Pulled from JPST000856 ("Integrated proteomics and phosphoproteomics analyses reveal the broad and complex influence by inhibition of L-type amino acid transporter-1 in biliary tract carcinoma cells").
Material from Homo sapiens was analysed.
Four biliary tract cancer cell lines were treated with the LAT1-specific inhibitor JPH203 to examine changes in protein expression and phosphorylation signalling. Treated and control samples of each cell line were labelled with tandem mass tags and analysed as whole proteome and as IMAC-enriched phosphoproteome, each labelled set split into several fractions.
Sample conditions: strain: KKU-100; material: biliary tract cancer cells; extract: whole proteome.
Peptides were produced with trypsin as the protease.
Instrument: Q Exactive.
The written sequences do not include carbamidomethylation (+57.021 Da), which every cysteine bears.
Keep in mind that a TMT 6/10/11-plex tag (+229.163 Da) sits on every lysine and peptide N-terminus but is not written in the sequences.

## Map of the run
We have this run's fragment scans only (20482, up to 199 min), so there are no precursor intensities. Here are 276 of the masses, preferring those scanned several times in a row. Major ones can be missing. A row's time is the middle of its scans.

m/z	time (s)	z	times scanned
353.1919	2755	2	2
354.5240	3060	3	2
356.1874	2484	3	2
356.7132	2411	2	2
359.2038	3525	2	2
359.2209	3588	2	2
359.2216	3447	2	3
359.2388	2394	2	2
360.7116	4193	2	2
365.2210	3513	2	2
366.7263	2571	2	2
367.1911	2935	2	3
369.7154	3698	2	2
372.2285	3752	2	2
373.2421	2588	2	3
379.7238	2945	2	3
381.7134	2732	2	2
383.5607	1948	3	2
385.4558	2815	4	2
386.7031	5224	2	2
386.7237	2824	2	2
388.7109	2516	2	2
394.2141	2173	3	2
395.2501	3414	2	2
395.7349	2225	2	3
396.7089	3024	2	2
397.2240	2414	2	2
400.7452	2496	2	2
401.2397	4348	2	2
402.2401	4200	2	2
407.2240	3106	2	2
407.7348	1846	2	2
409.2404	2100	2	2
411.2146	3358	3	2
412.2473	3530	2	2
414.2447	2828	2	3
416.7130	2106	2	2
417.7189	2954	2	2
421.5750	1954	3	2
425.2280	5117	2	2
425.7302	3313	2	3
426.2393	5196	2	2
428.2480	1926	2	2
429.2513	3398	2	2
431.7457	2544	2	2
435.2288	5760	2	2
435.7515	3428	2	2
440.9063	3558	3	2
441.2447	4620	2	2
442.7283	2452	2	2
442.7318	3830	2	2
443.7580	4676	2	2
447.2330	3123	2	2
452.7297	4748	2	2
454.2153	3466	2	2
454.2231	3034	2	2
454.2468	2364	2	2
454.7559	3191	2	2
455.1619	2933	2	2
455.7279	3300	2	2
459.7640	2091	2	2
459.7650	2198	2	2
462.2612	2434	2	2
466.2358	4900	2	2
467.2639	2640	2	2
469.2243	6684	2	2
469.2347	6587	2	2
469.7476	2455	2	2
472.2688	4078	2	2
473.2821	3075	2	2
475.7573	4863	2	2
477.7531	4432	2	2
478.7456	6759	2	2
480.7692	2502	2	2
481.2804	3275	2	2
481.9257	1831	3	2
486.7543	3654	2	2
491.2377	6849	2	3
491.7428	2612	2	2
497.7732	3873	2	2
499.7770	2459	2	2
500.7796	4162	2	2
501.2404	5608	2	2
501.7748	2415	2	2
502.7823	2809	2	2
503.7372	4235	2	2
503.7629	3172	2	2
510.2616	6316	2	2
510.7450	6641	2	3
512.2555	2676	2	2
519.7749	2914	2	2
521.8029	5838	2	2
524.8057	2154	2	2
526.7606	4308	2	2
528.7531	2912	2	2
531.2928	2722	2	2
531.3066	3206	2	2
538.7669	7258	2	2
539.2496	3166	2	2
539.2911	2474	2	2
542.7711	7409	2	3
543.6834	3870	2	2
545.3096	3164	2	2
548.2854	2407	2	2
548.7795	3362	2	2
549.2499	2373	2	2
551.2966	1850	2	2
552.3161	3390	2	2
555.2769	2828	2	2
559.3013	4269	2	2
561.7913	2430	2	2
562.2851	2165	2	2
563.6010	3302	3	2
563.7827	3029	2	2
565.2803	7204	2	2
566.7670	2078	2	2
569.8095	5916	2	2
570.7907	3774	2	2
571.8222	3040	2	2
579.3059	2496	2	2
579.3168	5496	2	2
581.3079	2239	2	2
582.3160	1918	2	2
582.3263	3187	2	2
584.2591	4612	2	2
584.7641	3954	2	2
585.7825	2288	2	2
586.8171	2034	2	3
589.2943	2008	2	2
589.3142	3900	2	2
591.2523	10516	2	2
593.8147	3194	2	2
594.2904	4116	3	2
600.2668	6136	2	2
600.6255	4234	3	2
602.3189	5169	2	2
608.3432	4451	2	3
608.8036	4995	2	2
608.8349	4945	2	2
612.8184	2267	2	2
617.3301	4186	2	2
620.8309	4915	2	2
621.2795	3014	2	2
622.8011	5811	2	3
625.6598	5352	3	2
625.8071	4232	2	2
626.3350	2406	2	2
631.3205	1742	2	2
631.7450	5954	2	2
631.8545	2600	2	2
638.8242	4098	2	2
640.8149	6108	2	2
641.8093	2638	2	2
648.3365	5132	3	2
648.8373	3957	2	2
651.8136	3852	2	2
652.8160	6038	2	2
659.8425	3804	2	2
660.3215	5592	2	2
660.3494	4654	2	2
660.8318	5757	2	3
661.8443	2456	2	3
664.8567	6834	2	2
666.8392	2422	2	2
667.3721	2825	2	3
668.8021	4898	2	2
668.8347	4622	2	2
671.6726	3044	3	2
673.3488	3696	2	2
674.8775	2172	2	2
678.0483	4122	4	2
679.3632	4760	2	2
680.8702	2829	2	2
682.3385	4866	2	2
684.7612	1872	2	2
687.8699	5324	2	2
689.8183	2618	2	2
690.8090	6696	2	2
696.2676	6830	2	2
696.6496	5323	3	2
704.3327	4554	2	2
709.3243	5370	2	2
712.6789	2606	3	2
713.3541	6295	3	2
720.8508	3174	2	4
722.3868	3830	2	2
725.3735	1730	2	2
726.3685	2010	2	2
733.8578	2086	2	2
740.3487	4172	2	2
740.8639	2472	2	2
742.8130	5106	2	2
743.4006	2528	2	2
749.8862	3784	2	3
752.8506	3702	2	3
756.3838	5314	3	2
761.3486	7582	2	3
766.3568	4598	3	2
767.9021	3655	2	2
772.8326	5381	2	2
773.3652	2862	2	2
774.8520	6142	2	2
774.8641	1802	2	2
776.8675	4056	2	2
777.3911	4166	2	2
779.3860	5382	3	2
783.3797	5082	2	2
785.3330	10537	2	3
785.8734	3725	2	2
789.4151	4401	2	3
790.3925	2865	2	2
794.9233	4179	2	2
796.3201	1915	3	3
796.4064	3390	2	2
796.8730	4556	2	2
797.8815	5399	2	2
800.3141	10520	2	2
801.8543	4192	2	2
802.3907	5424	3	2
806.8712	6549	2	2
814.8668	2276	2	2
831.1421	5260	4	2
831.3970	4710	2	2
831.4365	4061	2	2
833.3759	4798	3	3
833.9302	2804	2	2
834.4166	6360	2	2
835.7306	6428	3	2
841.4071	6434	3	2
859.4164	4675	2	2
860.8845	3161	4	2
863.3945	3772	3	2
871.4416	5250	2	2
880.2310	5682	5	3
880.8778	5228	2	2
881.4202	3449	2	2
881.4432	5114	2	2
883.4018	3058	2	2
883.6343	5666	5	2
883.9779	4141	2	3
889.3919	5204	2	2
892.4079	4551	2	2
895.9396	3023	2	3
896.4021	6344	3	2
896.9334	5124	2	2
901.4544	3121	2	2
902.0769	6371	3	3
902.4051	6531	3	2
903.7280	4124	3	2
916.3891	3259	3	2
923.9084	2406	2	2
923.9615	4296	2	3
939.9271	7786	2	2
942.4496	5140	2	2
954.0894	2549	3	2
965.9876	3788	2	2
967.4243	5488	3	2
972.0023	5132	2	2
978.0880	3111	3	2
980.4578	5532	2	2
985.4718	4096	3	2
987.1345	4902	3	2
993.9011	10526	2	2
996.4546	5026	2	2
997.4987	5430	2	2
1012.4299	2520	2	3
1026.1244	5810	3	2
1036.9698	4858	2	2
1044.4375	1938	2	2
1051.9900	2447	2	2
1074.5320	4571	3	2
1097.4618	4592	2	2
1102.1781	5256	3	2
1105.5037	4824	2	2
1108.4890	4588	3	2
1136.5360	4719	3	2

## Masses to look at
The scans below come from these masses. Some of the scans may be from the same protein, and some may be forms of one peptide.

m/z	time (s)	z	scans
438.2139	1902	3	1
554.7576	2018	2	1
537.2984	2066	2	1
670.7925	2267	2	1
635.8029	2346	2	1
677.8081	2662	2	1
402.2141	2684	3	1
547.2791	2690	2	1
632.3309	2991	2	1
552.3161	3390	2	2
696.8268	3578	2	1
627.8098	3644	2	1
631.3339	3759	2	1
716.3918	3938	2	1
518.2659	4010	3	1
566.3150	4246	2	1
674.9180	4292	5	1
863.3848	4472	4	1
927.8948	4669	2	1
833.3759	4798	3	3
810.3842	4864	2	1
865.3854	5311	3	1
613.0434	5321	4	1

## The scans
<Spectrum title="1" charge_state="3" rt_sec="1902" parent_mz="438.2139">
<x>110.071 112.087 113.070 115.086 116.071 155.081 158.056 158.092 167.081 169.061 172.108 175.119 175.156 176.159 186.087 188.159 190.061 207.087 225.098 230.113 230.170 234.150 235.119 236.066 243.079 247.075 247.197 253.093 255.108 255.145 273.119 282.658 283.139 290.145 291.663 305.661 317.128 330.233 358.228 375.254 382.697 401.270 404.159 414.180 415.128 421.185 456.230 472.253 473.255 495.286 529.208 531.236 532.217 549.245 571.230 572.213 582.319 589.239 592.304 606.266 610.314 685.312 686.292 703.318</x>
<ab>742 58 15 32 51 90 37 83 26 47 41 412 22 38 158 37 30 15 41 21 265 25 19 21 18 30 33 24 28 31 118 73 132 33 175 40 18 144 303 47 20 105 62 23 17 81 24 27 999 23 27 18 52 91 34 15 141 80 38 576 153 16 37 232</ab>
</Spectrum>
What each peak is: imm. H 110.071 | imm. R-NH3 112.087 | int. PG 155.081 | y1-NH3 158.092 | y1 175.119 | int. GQ 186.087 | int. DH-CO 225.098 | cleaved tag 230.170 | int. HP 235.119 | int. MD 247.075 | int. DH 253.093 | y2-NH3 273.119 | int. PGQ 283.139 | y2 290.145 | b3++ 305.661 | int. GQM 317.128 | a1 330.233 | b1 358.228 | b5++ 382.697 | y3-NH3 404.159 | int. PGQM 414.180 | y3 421.185 | b2-NH3 456.230 | b2 473.255 | int. PGQMD 529.208 | y4-H2O 531.236 | y4-NH3 532.217 | y4 549.245 | a3 582.319 | y5-NH3 589.239 | b3-H2O 592.304 | y5 606.266 | b3 610.314 | y6-H2O 685.312 | y6-NH3 686.292 | y6 703.318
Candidate peptides:
1. QDHPGQMDR (very high, 99%)

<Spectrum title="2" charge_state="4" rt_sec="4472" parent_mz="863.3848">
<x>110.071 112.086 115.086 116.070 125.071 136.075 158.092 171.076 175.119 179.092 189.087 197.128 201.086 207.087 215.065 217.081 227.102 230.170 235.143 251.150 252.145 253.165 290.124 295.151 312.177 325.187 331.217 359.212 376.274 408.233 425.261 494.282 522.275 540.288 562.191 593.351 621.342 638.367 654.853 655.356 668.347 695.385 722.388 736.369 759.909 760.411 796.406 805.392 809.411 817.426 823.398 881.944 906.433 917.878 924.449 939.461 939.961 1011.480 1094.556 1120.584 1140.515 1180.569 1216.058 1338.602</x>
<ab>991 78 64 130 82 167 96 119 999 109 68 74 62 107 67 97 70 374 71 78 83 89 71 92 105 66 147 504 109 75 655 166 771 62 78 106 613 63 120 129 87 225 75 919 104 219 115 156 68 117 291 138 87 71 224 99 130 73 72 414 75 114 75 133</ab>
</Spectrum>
What each peak is: imm. H 110.071 | imm. R-NH3 112.086 | imm. Y 136.075 | y1-NH3 158.092 | int. TS-H2O 171.076 | y1 175.119 | int. TS 189.087 | int. PV 197.128 | int. SE 217.081 | cleaved tag 230.170 | int. LH 251.150 | y2-NH3 295.151 | y2 312.177 | int. PVQ 325.187 | a1 331.217 | b1 359.212 | y3-NH3 408.233 | y3 425.261 | a2 494.282 | b2 522.275 | y4 540.288 | a3 593.351 | b3 621.342 | y5 668.347 | y11++ 695.385 | b4 736.369 | y12++ 759.909 | y6 796.406 | b5-H3PO4 805.392 | y13++ 817.426 | y14++ 881.944 | b6-H3PO4 906.433 | b14-H3PO4++ 917.878 | y15++ 939.461 | y15++ isotope 939.961 | y9 1120.584
Candidate peptides:
1. EYVN[Deamidated]S[Phospho]TSEESHDEDEIRPVQQQDLHR (high, 90%)

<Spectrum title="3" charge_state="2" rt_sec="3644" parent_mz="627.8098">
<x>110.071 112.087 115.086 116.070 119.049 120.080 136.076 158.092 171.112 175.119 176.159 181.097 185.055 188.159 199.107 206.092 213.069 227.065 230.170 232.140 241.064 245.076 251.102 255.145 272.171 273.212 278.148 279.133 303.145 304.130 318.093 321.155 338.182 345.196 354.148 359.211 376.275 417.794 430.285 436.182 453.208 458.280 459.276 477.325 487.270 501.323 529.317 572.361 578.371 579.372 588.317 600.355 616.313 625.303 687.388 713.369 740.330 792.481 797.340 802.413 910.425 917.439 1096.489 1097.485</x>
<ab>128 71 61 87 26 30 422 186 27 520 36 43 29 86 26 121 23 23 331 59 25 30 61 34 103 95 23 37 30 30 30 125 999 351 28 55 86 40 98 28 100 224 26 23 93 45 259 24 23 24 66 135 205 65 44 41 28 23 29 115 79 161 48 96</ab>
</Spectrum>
What each peak is: imm. R-NH3 112.087 | imm. Y 136.076 | y1-NH3 158.092 | y1 175.119 | cleaved tag 230.170 | int. SDD 318.093 | y2-NH3 321.155 | y2 338.182 | b1 345.196 | a2 430.285 | y3-NH3 436.182 | y3 453.208 | b2 458.280 | a3 501.323 | b3 529.317 | a4 572.361 | b4 600.355 | b5 687.388 | y7 797.340 | b6 802.413 | y8 910.425 | b7 917.439
Candidate peptides:
1. DLAASDDYR (very high, 99%)
Probably co-isolated: EQEPMPTVDSHEPR, charge 3, m/z 627.64; its peaks: y2 272.171 | b2 487.270 | b3 616.313 | y5 625.303 | b4 713.369 | y6 740.330

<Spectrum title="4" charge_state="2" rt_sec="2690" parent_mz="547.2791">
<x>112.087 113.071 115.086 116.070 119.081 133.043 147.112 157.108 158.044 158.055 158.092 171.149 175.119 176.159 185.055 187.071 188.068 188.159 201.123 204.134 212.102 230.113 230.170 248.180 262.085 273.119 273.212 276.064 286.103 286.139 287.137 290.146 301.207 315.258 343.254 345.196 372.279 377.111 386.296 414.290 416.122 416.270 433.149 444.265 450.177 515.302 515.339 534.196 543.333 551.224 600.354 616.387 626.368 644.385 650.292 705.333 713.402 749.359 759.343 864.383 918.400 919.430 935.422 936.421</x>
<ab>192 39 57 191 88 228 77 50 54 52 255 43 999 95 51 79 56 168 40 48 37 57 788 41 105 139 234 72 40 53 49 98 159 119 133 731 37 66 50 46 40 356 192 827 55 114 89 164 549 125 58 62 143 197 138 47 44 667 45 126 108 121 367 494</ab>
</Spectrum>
What each peak is: imm. R-NH3 112.087 | imm. C(cam) 133.043 | y1-H2O 157.108 | y1-NH3 158.092 | y1 175.119 | int. VT 201.123 | cleaved tag 230.170 | int. TC 262.085 | y2-NH3 273.119 | int. CD 276.064 | y2 290.146 | b1 345.196 | int. TCD 377.111 | a2 416.270 | y3-NH3 433.149 | b2 444.265 | y3 450.177 | a3 515.339 | y4-NH3 534.196 | b3 543.333 | y4 551.224 | a4 616.387 | b4-H2O 626.368 | b4 644.385 | y5 650.292 | y6 749.359 | b6 919.430
Candidate peptides:
1. DVVTCDR (very high, 99%)

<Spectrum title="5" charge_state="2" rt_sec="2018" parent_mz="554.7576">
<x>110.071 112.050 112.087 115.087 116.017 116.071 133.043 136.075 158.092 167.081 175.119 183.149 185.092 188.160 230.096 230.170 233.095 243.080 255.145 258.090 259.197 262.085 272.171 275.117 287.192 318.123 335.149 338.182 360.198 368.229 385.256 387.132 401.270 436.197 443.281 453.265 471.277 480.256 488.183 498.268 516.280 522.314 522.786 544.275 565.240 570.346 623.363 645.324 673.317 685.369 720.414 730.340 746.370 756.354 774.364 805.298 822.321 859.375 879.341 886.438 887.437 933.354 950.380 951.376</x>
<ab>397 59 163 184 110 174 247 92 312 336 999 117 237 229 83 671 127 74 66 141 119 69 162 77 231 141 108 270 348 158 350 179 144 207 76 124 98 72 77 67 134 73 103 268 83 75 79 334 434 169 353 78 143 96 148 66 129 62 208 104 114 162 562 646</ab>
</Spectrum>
What each peak is: imm. R-NH3 112.087 | imm. C(cam) 133.043 | y1-NH3 158.092 | y1 175.119 | cleaved tag 230.170 | a1 259.197 | b1 287.192 | y2-NH3 318.123 | y2 335.149 | int. PCE 387.132 | y3 436.197 | int. PCET 488.183 | a3 516.280 | b3 544.275 | y4 565.240 | a4 645.324 | b4 673.317 | a5 746.370 | b5-H2O 756.354 | b5 774.364 | y6-NH3 805.298 | y6 822.321
Candidate peptides:
1. GPCETCR (very high, 99%)

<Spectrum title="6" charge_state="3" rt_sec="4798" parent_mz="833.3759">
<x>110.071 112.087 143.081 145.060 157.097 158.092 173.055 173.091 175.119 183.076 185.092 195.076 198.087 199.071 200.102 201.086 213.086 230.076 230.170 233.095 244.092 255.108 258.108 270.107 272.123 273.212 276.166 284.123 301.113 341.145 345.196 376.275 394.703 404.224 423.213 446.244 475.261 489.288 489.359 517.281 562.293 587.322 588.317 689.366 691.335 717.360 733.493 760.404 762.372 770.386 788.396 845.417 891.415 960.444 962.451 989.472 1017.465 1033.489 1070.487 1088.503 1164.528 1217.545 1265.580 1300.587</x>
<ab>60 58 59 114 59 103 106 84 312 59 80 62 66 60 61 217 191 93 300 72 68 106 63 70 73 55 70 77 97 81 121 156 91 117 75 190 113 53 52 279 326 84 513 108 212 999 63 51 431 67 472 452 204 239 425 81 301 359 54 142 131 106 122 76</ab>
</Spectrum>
What each peak is: imm. R-NH3 112.087 | int. AA 143.081 | int. GN[Deamidated]-CO 145.060 | y1-NH3 158.092 | int. GN[Deamidated] 173.055 | int. EA-CO 173.091 | y1 175.119 | int. EA-H2O 183.076 | int. AQ 200.102 | int. EA 201.086 | int. GN[Deamidated]G 230.076 | cleaved tag 230.170 | int. AGN[Deamidated] 244.092 | int. EAG 258.108 | int. EAA 272.123 | y2 276.166 | int. AGN[Deamidated]G 301.113 | y3 404.224 | b2 446.244 | y4 475.261 | a3 489.288 | b3 517.281 | y5 562.293 | b4 588.317 | a5 689.366 | y6 691.335 | b5 717.360 | a6 760.404 | y7 762.372 | b6-H2O 770.386 | b6 788.396 | b7 845.417 | y8 891.415 | b8 960.444 | y9 962.451 | a9 989.472 | b9 1017.465 | y10 1033.489 | b10-H2O 1070.487 | b10 1088.503 | b11 1217.545 | b12-H2O 1300.587
Candidate peptides:
1. SEAAEAGN[Deamidated]GAETM[Oxidation]AAEAESAQTR (very high, 99%)

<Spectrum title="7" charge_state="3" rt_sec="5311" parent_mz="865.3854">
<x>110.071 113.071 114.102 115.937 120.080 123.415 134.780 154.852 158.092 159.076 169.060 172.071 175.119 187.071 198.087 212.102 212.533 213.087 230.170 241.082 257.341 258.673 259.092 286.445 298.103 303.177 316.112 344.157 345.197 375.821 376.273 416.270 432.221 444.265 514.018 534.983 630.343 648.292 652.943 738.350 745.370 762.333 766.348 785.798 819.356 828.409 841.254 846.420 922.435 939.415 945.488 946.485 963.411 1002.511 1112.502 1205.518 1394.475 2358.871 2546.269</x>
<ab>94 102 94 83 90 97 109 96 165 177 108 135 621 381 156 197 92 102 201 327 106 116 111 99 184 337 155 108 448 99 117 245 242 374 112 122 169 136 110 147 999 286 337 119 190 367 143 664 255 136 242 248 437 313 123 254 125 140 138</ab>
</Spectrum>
What each peak is: y1-NH3 158.092 | int. GE-CO 159.076 | int. GE-H2O 169.060 | int. GGG 172.071 | y1 175.119 | int. GE 187.071 | cleaved tag 230.170 | int. EE-H2O 241.082 | int. EE 259.092 | int. GEE-H2O 298.103 | y3 303.177 | int. GEE 316.112 | y7-H2O++ 344.157 | b1 345.197 | a2 416.270 | y4 432.221 | b2 444.265 | b3 630.343 | y6 648.292 | b4 745.370 | y8 762.333 | y9 819.356 | b5-H2O 828.409 | b5 846.420 | b6 945.488 | b6 isotope 946.485 | y11 963.411 | b7 1002.511 | y15 1205.518
Candidate peptides:
1. DVWDTVGEEEGGGAGSGGGSEEGAR (very high, 99%)

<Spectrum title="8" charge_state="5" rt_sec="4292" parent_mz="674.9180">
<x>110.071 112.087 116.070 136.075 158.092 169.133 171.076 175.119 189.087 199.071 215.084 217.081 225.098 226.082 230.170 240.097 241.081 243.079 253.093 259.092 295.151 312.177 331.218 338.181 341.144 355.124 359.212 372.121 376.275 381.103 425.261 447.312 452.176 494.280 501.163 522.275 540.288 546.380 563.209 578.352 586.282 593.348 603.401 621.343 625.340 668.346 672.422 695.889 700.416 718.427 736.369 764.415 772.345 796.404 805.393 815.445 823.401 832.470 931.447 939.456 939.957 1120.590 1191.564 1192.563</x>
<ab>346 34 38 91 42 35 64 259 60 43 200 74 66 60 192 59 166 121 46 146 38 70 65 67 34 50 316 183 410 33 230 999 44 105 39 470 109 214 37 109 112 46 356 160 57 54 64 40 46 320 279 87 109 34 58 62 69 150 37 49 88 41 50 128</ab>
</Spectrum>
Compared with scan 2, this peptide measures about 79.96 Da lighter. Shared peaks include scan 2's y1, y2, y3, y4, y5, y6, y9 and y15++.
What each peak is: imm. H 110.071 | imm. R-NH3 112.087 | imm. Y 136.075 | y1-NH3 158.092 | y1 175.119 | cleaved tag 230.170 | y2-NH3 295.151 | y2 312.177 | a1 331.218 | b1 359.212 | y3 425.261 | a2 494.280 | b2 522.275 | y4 540.288 | a3 593.348 | b3 621.343 | y5 668.346 | b4 736.369 | y6 796.404 | b5-H2O 805.393 | b5 823.401 | y15++ 939.456 | y15++ isotope 939.957 | y9 1120.590
Candidate peptides:
1. EYVN[Deamidated]STSEESHDEDEIRPVQQQDLHR (very high, 99%)

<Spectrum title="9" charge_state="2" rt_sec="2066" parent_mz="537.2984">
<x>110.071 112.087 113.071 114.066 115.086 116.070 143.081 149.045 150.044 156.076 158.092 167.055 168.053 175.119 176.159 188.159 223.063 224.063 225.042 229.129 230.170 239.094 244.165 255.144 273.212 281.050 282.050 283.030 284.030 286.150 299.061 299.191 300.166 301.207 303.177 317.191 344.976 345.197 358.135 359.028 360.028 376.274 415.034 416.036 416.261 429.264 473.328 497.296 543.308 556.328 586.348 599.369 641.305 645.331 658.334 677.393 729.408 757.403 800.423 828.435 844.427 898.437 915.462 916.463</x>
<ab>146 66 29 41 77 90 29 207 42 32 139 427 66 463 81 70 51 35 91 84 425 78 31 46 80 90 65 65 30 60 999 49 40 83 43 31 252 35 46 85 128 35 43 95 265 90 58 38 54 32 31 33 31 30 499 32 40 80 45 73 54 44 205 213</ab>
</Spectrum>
What each peak is: imm. R-NH3 112.087 | y1-NH3 158.092 | y1 175.119 | y2-NH3 229.129 | cleaved tag 230.170 | a1 273.212 | y3-NH3 300.166 | b1 301.207 | y3 317.191 | int. QND 358.135 | y4 416.261 | b2 429.264 | b3 543.308 | b4-NH3 641.305 | y6 645.331 | b4 658.334 | a5 729.408 | b5 757.403 | b6 828.435
Candidate peptides:
1. AQNDVAAR (very high, 99%)

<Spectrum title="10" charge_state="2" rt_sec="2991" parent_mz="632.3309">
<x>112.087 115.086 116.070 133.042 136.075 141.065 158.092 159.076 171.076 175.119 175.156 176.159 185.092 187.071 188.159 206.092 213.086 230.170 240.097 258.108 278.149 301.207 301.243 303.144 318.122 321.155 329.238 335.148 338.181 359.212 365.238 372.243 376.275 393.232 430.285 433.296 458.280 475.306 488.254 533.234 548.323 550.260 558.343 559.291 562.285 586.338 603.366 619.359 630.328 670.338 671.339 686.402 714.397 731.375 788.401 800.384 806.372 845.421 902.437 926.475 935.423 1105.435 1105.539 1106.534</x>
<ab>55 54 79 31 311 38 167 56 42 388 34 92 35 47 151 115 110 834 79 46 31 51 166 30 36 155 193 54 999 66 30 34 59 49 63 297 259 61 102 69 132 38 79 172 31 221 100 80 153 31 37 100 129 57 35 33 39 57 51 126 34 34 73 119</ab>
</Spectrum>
What each peak is: imm. R-NH3 112.087 | imm. Y 136.075 | y1-NH3 158.092 | y1 175.119 | int. PD-CO 185.092 | int. PD 213.086 | cleaved tag 230.170 | int. EQ-H2O 240.097 | int. EQ 258.108 | a1 301.243 | y2-NH3 321.155 | b1 329.238 | y2 338.181 | a2 430.285 | b2 458.280 | y4-NH3 533.234 | y4 550.260 | a3 558.343 | b3 586.338 | a4 686.402 | b4 714.397 | y6 806.372 | b6 926.475 | y7 935.423
Candidate peptides:
1. VEQQPDYR (very high, 99%)

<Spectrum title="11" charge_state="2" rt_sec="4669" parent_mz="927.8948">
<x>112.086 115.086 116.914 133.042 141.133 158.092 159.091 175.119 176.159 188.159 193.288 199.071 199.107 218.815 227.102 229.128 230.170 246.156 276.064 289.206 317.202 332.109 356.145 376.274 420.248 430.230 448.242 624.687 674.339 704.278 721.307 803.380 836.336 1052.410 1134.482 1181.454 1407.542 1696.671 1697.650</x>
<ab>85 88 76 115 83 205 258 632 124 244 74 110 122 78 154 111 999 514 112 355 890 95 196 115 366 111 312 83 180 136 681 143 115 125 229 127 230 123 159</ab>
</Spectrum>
What each peak is: imm. R-NH3 112.086 | imm. C(cam) 133.042 | y1-NH3 158.092 | imm. W 159.091 | y1 175.119 | int. PE-CO 199.107 | int. PE 227.102 | y2-NH3 229.128 | cleaved tag 230.170 | y2 246.156 | int. DC 276.064 | a1 289.206 | b1 317.202 | int. SED 332.109 | int. PEE 356.145 | a2 420.248 | b2-H2O 430.230 | b2 448.242 | b4 674.339 | y11++ 704.278 | y5 721.307 | b5 803.380 | y6 836.336 | y8 1052.410 | b8 1134.482 | y9 1181.454 | y11 1407.542
Candidate peptides:
1. SMPEESEDCWEAR (very high, 99%)

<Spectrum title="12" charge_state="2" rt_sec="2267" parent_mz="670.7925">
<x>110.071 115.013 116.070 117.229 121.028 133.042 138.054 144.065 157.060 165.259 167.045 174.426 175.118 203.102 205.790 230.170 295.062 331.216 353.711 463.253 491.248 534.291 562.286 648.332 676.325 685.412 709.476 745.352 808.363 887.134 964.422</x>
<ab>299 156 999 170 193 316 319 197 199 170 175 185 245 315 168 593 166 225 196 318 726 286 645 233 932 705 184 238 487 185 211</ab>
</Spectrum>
What each peak is: y1 116.070 | imm. C(cam) 133.042 | y2 203.102 | cleaved tag 230.170 | b1 331.216 | a2 463.253 | b2 491.248 | a3 534.291 | b3 562.286 | a4 648.332 | b4 676.325 | b6 964.422
Candidate peptides:
1. TCANCQSSSP (very high, 99%)

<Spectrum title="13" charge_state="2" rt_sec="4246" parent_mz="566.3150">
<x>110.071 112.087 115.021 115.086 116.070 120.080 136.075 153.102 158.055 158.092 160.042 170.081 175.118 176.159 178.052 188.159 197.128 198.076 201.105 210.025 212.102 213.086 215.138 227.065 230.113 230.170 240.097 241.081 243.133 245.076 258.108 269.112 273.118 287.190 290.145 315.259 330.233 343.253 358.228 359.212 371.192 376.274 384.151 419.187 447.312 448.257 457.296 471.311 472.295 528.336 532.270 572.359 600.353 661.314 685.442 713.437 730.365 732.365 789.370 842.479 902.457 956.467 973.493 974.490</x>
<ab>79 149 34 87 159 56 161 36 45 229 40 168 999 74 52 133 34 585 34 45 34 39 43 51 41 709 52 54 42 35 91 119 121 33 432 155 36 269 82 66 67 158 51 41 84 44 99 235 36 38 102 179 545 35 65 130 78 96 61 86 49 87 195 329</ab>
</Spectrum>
What each peak is: imm. R-NH3 112.087 | y1-NH3 158.092 | y1 175.118 | int. EL-CO 215.138 | int. ED-H2O 227.065 | int. QE-CO 230.113 | cleaved tag 230.170 | int. QE-H2O 240.097 | int. EL 243.133 | int. ED 245.076 | int. QE 258.108 | y2-NH3 273.118 | y2 290.145 | a1 315.259 | b1 343.253 | int. QEL 371.192 | y3 419.187 | b2 471.311 | y4 532.270 | a3 572.359 | b3 600.353 | y5 661.314 | a4 685.442 | b4 713.437 | y6 789.370 | b5 842.479
Candidate peptides:
1. IQELEDR (high, 90%)
2. LQEIEDR (very low, 5%)
These differ only by I and L, which have the same mass.

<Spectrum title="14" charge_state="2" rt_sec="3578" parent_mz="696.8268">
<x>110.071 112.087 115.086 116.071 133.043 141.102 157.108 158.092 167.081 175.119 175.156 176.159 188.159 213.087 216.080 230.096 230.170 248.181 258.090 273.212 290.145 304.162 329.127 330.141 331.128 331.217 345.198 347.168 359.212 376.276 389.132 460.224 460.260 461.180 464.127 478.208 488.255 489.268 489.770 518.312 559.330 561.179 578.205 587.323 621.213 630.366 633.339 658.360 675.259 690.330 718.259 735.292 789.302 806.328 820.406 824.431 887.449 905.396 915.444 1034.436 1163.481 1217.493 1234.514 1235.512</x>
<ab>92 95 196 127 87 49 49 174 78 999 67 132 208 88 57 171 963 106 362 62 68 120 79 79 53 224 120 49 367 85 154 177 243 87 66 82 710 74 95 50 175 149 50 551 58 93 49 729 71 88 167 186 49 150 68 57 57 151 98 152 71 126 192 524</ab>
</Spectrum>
What each peak is: imm. R-NH3 112.087 | imm. C(cam) 133.043 | y1-H2O 157.108 | y1-NH3 158.092 | y1 175.119 | int. PC-CO 230.096 | cleaved tag 230.170 | int. PC 258.090 | y2 290.145 | int. APC 329.127 | y3-NH3 330.141 | a1 331.217 | y3 347.168 | b1 359.212 | int. PCM 389.132 | a2 460.260 | y4-NH3 461.180 | int. CMGD 464.127 | y4 478.208 | b2 488.255 | a3 559.330 | int. PCMGD 561.179 | b3 587.323 | y5-NH3 621.213 | a4 630.366 | b4 658.360 | y6-NH3 718.259 | y6 735.292 | y7-NH3 789.302 | y7 806.328 | a6 887.449 | y8 905.396 | b6 915.444 | y9 1034.436
Candidate peptides:
1. EEVAPCMGDR (very high, 99%)

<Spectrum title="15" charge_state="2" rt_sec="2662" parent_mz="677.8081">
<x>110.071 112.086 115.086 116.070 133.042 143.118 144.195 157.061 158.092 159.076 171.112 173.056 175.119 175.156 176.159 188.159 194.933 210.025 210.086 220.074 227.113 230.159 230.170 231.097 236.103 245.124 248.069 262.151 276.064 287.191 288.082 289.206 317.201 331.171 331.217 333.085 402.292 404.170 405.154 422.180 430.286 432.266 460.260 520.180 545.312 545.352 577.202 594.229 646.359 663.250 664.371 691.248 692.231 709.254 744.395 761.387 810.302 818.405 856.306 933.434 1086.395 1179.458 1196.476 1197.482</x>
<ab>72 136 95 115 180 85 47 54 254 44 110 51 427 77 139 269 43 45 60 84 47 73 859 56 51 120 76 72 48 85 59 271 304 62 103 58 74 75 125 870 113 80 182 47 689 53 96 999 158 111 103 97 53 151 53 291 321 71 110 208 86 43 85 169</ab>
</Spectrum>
What each peak is: imm. R-NH3 112.086 | imm. C(cam) 133.042 | y1-NH3 158.092 | int. N[Deamidated]G 173.056 | y1 175.119 | int. CS-CO 220.074 | cleaved tag 230.170 | y2-NH3 245.124 | int. CS 248.069 | y2 262.151 | int. DC 276.064 | int. N[Deamidated]GD 288.082 | a1 289.206 | b1 317.201 | int. GDC 333.085 | a2 402.292 | y3-H2O 404.170 | y3-NH3 405.154 | y3 422.180 | b2 430.286 | y4-NH3 520.180 | b3 545.312 | y5-NH3 577.202 | y5 594.229 | b4 646.359 | y6-H2O 691.248 | y6-NH3 692.231 | y6 709.254 | b5 761.387 | y7 810.302 | b6 818.405 | b7 933.434
Candidate peptides:
1. SLDTN[Deamidated]GDCSR (very high, 99%)

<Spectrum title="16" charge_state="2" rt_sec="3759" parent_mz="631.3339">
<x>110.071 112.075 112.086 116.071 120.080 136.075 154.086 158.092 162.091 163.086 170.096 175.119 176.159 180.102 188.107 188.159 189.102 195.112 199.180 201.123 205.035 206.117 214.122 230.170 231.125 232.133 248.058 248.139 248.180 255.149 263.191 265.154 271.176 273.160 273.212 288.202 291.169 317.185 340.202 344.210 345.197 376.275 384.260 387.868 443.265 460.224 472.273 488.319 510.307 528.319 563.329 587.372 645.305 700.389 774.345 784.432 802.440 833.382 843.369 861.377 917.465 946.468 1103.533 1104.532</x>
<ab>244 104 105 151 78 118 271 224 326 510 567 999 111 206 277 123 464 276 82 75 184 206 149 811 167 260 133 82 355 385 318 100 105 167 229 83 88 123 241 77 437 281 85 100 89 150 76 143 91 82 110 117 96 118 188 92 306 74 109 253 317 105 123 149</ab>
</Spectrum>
What each peak is: imm. R-NH3 112.086 | y1-NH3 158.092 | y1 175.119 | cleaved tag 230.170 | y2-NH3 271.176 | y2 288.202 | b1 345.197 | y3-NH3 384.260 | b2 460.224 | y4 488.319 | b4 645.305 | b5 774.345 | y7-H2O 784.432 | y7 802.440 | a6 833.382 | b6-H2O 843.369 | b6 861.377 | y8 917.465
Candidate peptides:
1. N[Deamidated]DQGESLIR (very high, 99%)

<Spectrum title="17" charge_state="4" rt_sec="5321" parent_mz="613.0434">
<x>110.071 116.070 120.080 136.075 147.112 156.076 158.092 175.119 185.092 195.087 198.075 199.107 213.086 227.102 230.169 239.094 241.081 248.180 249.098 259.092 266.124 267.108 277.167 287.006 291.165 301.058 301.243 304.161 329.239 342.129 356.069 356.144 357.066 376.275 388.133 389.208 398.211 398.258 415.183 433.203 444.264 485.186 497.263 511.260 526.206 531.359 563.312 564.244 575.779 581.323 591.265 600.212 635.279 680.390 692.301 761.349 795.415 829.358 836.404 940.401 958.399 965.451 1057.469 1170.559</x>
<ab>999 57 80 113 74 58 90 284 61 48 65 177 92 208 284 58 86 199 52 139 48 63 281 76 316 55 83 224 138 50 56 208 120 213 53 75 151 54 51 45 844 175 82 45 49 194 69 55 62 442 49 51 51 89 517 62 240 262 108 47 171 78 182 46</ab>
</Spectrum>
What each peak is: imm. H 110.071 | y1-NH3 158.092 | y1 175.119 | int. DP-CO 185.092 | int. HG 195.087 | int. PE-CO 199.107 | int. DP 213.086 | int. PE 227.102 | cleaved tag 230.169 | int. EE-H2O 241.081 | int. EH-H2O 249.098 | int. EE 259.092 | int. HGA 266.124 | int. EH 267.108 | b3++ 291.165 | a1 301.243 | y2 304.161 | b1 329.239 | int. DPE 342.129 | int. PEE 356.144 | int. EEE 388.133 | b5-H2O++ 389.208 | b5++ 398.211 | y7++ 415.183 | y3 433.203 | b2 444.264 | int. PEEE 485.186 | b7++ 511.260 | b3-H2O 563.312 | y4 564.244 | b8++ 575.779 | b3 581.323 | y5 635.279 | b4 680.390 | y6 692.301 | b5 795.415 | y7 829.358 | y8 958.399 | y9 1057.469 | y10 1170.559
Candidate peptides:
1. VN[Deamidated]HVDPEEEIVEHGAMEER (very high, 99%)

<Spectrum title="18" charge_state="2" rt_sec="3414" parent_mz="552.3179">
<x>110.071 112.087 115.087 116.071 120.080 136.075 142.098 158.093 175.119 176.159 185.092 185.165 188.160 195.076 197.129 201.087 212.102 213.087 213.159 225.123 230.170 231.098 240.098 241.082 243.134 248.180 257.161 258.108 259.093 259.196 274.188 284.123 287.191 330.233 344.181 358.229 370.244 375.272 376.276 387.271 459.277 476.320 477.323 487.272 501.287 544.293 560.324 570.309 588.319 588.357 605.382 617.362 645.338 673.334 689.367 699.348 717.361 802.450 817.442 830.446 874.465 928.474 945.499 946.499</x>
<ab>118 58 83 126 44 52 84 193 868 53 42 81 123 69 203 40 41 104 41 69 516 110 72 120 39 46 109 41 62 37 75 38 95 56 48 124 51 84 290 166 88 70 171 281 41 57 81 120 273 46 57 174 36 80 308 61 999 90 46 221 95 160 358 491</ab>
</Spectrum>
What each peak is: imm. R-NH3 112.087 | y1-NH3 158.093 | y1 175.119 | int. LV-CO 185.165 | int. AE 201.087 | int. ET-H2O 213.087 | int. LV 213.159 | int. EL-H2O 225.123 | cleaved tag 230.170 | int. ET 231.098 | int. EL 243.134 | y2-NH3 257.161 | a1 259.196 | y2 274.188 | b1 287.191 | a2 330.233 | int. TEL 344.181 | b2 358.229 | y3-NH3 370.244 | y3 387.271 | a3 459.277 | b3 487.272 | a4 560.324 | b4-H2O 570.309 | b4 588.319 | y5 617.362 | a5 689.367 | b5-H2O 699.348 | b5 717.361 | a6 802.450 | y7 817.442 | b6 830.446
Candidate peptides:
1. GAETELVR (very high, 99%)

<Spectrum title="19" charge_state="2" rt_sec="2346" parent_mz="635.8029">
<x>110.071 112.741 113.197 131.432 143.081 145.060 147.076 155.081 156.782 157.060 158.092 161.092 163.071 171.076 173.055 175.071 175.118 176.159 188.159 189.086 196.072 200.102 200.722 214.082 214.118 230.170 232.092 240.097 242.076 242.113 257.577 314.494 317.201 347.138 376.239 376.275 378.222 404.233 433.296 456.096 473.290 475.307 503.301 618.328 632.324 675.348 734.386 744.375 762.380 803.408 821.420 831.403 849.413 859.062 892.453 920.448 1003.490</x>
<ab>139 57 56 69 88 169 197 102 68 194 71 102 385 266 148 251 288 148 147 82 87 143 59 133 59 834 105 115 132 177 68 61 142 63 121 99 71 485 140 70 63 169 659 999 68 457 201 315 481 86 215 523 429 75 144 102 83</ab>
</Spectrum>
What each peak is: y2-H2O 145.060 | int. SS-CO 147.076 | int. SS-H2O 157.060 | int. TS-CO 161.092 | y2 163.071 | int. TS-H2O 171.076 | int. N[Deamidated]G 173.055 | int. SS 175.071 | int. TS 189.086 | cleaved tag 230.170 | y3-H2O 232.092 | b1 317.201 | a2 376.239 | b2 404.233 | a3 475.307 | b3 503.301 | b4 618.328 | b5 675.348 | a6 734.386 | b6-H2O 744.375 | b6 762.380 | a7 821.420 | b7-H2O 831.403 | b7 849.413 | a8 892.453 | b8 920.448 | b9-H2O 1003.490
Candidate peptides:
1. SSVN[Deamidated]GSSATSSG (very high, 99%)

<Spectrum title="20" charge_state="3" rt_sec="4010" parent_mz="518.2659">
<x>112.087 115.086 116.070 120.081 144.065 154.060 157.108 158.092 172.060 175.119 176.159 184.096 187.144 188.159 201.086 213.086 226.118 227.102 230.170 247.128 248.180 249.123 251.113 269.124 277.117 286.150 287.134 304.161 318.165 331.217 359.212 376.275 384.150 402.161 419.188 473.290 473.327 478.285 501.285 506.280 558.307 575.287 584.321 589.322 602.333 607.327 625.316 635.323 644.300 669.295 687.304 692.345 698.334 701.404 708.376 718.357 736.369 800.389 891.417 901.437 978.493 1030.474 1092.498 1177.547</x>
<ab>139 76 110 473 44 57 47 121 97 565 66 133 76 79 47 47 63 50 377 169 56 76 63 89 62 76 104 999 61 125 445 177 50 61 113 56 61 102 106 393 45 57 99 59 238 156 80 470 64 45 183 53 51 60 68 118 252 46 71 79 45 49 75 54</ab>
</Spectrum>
What each peak is: imm. R-NH3 112.087 | imm. F 120.081 | y1-H2O 157.108 | y1-NH3 158.092 | y1 175.119 | cleaved tag 230.170 | int. FE-CO 249.123 | int. FE 277.117 | y2-H2O 286.150 | y2-NH3 287.134 | y2 304.161 | a1 331.217 | b1 359.212 | y3-NH3 402.161 | y3 419.188 | a2 478.285 | b2 506.280 | y4 575.287 | a3 607.327 | b8++ 625.316 | b3 635.323 | y5-NH3 687.304 | a4 708.376 | b4-H2O 718.357 | b4 736.369 | y6-NH3 800.389 | y7-NH3 901.437 | b6 978.493 | y8-NH3 1030.474 | y9-NH3 1177.547
Candidate peptides:
1. EFETIERDER (very high, 99%)

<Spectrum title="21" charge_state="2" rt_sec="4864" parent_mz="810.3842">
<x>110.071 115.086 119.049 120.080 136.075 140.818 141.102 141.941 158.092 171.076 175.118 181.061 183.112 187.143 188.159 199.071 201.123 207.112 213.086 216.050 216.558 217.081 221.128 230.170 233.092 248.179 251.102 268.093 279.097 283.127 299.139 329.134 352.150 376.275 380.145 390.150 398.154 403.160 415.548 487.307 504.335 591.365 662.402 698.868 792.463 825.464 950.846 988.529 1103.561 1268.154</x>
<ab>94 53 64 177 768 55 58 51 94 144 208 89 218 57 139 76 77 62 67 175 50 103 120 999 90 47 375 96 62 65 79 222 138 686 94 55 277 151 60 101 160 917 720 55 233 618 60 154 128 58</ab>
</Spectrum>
What each peak is: no assignments
Candidate peptides: unknown

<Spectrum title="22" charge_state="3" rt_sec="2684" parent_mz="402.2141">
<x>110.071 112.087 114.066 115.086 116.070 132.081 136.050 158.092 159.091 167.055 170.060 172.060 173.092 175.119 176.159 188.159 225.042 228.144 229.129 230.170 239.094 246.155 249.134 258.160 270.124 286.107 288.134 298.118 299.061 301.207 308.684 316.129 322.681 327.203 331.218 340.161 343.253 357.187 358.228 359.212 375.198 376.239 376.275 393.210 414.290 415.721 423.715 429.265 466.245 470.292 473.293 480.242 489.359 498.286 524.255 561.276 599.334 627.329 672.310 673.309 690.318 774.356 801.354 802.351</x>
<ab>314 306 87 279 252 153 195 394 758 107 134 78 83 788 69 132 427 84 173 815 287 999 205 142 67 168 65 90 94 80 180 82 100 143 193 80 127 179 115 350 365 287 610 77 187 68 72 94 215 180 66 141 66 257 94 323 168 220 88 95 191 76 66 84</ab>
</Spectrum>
What each peak is: imm. R-NH3 112.087 | y1-NH3 158.092 | imm. W 159.091 | y1 175.119 | y2-H2O 228.144 | y2-NH3 229.129 | cleaved tag 230.170 | y2 246.155 | b2++ 258.160 | int. EW-CO 288.134 | int. EW-H2O 298.118 | int. EW 316.129 | b3++ 322.681 | a1 331.218 | y3-H2O 357.187 | b1 359.212 | y3 375.198 | b4++ 415.721 | y6++ 423.715 | b5++ 480.242 | b2-NH3 498.286 | y4 561.276 | b3-NH3 627.329 | y5-H2O 672.310 | y5 690.318
Candidate peptides:
1. EREWEAR (very high, 99%)

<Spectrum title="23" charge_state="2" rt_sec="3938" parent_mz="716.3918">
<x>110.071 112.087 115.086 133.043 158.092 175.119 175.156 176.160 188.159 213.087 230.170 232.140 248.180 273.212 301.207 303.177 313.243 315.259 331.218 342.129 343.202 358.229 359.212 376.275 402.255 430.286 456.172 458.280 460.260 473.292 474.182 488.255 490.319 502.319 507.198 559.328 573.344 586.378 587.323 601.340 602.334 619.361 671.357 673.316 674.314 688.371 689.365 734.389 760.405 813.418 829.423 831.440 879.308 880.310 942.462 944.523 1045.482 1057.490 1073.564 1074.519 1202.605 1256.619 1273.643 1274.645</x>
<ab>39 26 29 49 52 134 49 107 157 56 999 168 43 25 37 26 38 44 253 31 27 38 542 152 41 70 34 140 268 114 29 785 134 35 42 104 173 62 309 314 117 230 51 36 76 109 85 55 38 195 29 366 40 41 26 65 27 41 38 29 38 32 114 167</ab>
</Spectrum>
What each peak is: int. PD 213.087 | cleaved tag 230.170 | a1 331.218 | int. PDE 342.129 | b1 359.212 | y1 376.275 | int. PDEN 456.172 | a2 460.260 | y2-NH3 473.292 | b2 488.255 | y2 490.319 | a3 573.344 | b3 601.340 | y3-NH3 602.334 | y3 619.361 | y4 734.389 | b5 813.418 | y5 831.440 | b6 942.462 | y6 944.523 | y7 1073.564
Candidate peptides:
1. EELPDENK (very high, 99%)

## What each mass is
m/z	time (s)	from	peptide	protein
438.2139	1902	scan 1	QDHPGQMDR	RNF213
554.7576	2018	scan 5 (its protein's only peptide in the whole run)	GPCETCR	NFXL1 (rests on one peptide)
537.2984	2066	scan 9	AQNDVAAR	RBCK1
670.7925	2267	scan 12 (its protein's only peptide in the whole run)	TCANCQSSSP	SLC30A4 (rests on one peptide)
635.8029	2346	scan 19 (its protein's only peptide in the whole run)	SSVN[Deamidated]GSSATSSG	BMI1 (rests on one peptide)
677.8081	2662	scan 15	SLDTN[Deamidated]GDCSR	DHX34
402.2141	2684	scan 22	EREWEAR	AKAP13
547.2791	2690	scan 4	DVVTCDR	RNF213
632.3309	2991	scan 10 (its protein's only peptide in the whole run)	VEQQPDYR	AFDN (rests on one peptide)
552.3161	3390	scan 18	GAETELVR	NOP2
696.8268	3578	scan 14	EEVAPCMGDR	SPAG5
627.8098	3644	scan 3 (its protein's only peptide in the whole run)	DLAASDDYR	DNTTIP1 (rests on one peptide)
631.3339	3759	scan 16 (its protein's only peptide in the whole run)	N[Deamidated]DQGESLIR	MON2 (rests on one peptide)
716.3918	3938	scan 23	EELPDENK	CAVIN2
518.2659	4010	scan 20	EFETIERDER	CPSF1
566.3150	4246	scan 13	IQELEDR	PKN2 (or a close relative)
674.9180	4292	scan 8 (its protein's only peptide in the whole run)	EYVN[Deamidated]STSEESHDEDEIRPVQQQDLHR	ATAD1 (rests on one peptide)
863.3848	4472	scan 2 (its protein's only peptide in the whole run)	EYVN[Deamidated]S[Phospho]TSEESHDEDEIRPVQQQDLHR	ATAD1 (rests on one peptide)
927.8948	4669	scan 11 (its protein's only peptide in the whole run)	SMPEESEDCWEAR	CCDC102A (rests on one peptide)
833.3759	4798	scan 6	SEAAEAGN[Deamidated]GAETM[Oxidation]AAEAESAQTR	AKAP8
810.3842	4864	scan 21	no label	-
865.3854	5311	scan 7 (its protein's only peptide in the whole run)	DVWDTVGEEEGGGAGSGGGSEEGAR	KIF1C (rests on one peptide)
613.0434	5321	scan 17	VN[Deamidated]HVDPEEEIVEHGAMEER	SPAG5

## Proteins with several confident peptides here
- Scans 1 and 4: 2 peptides of E3 ubiquitin-protein ligase RNF213 (RNF213, Q63HN8). These scans cover residues 4318-4326 and 4566-4572 of its 5207 residues.
- Scans 14 and 17: 2 peptides of Sperm-associated antigen 5 (SPAG5, Q96R06). These scans cover residues 172-181 and 260-278 of its 1193 residues.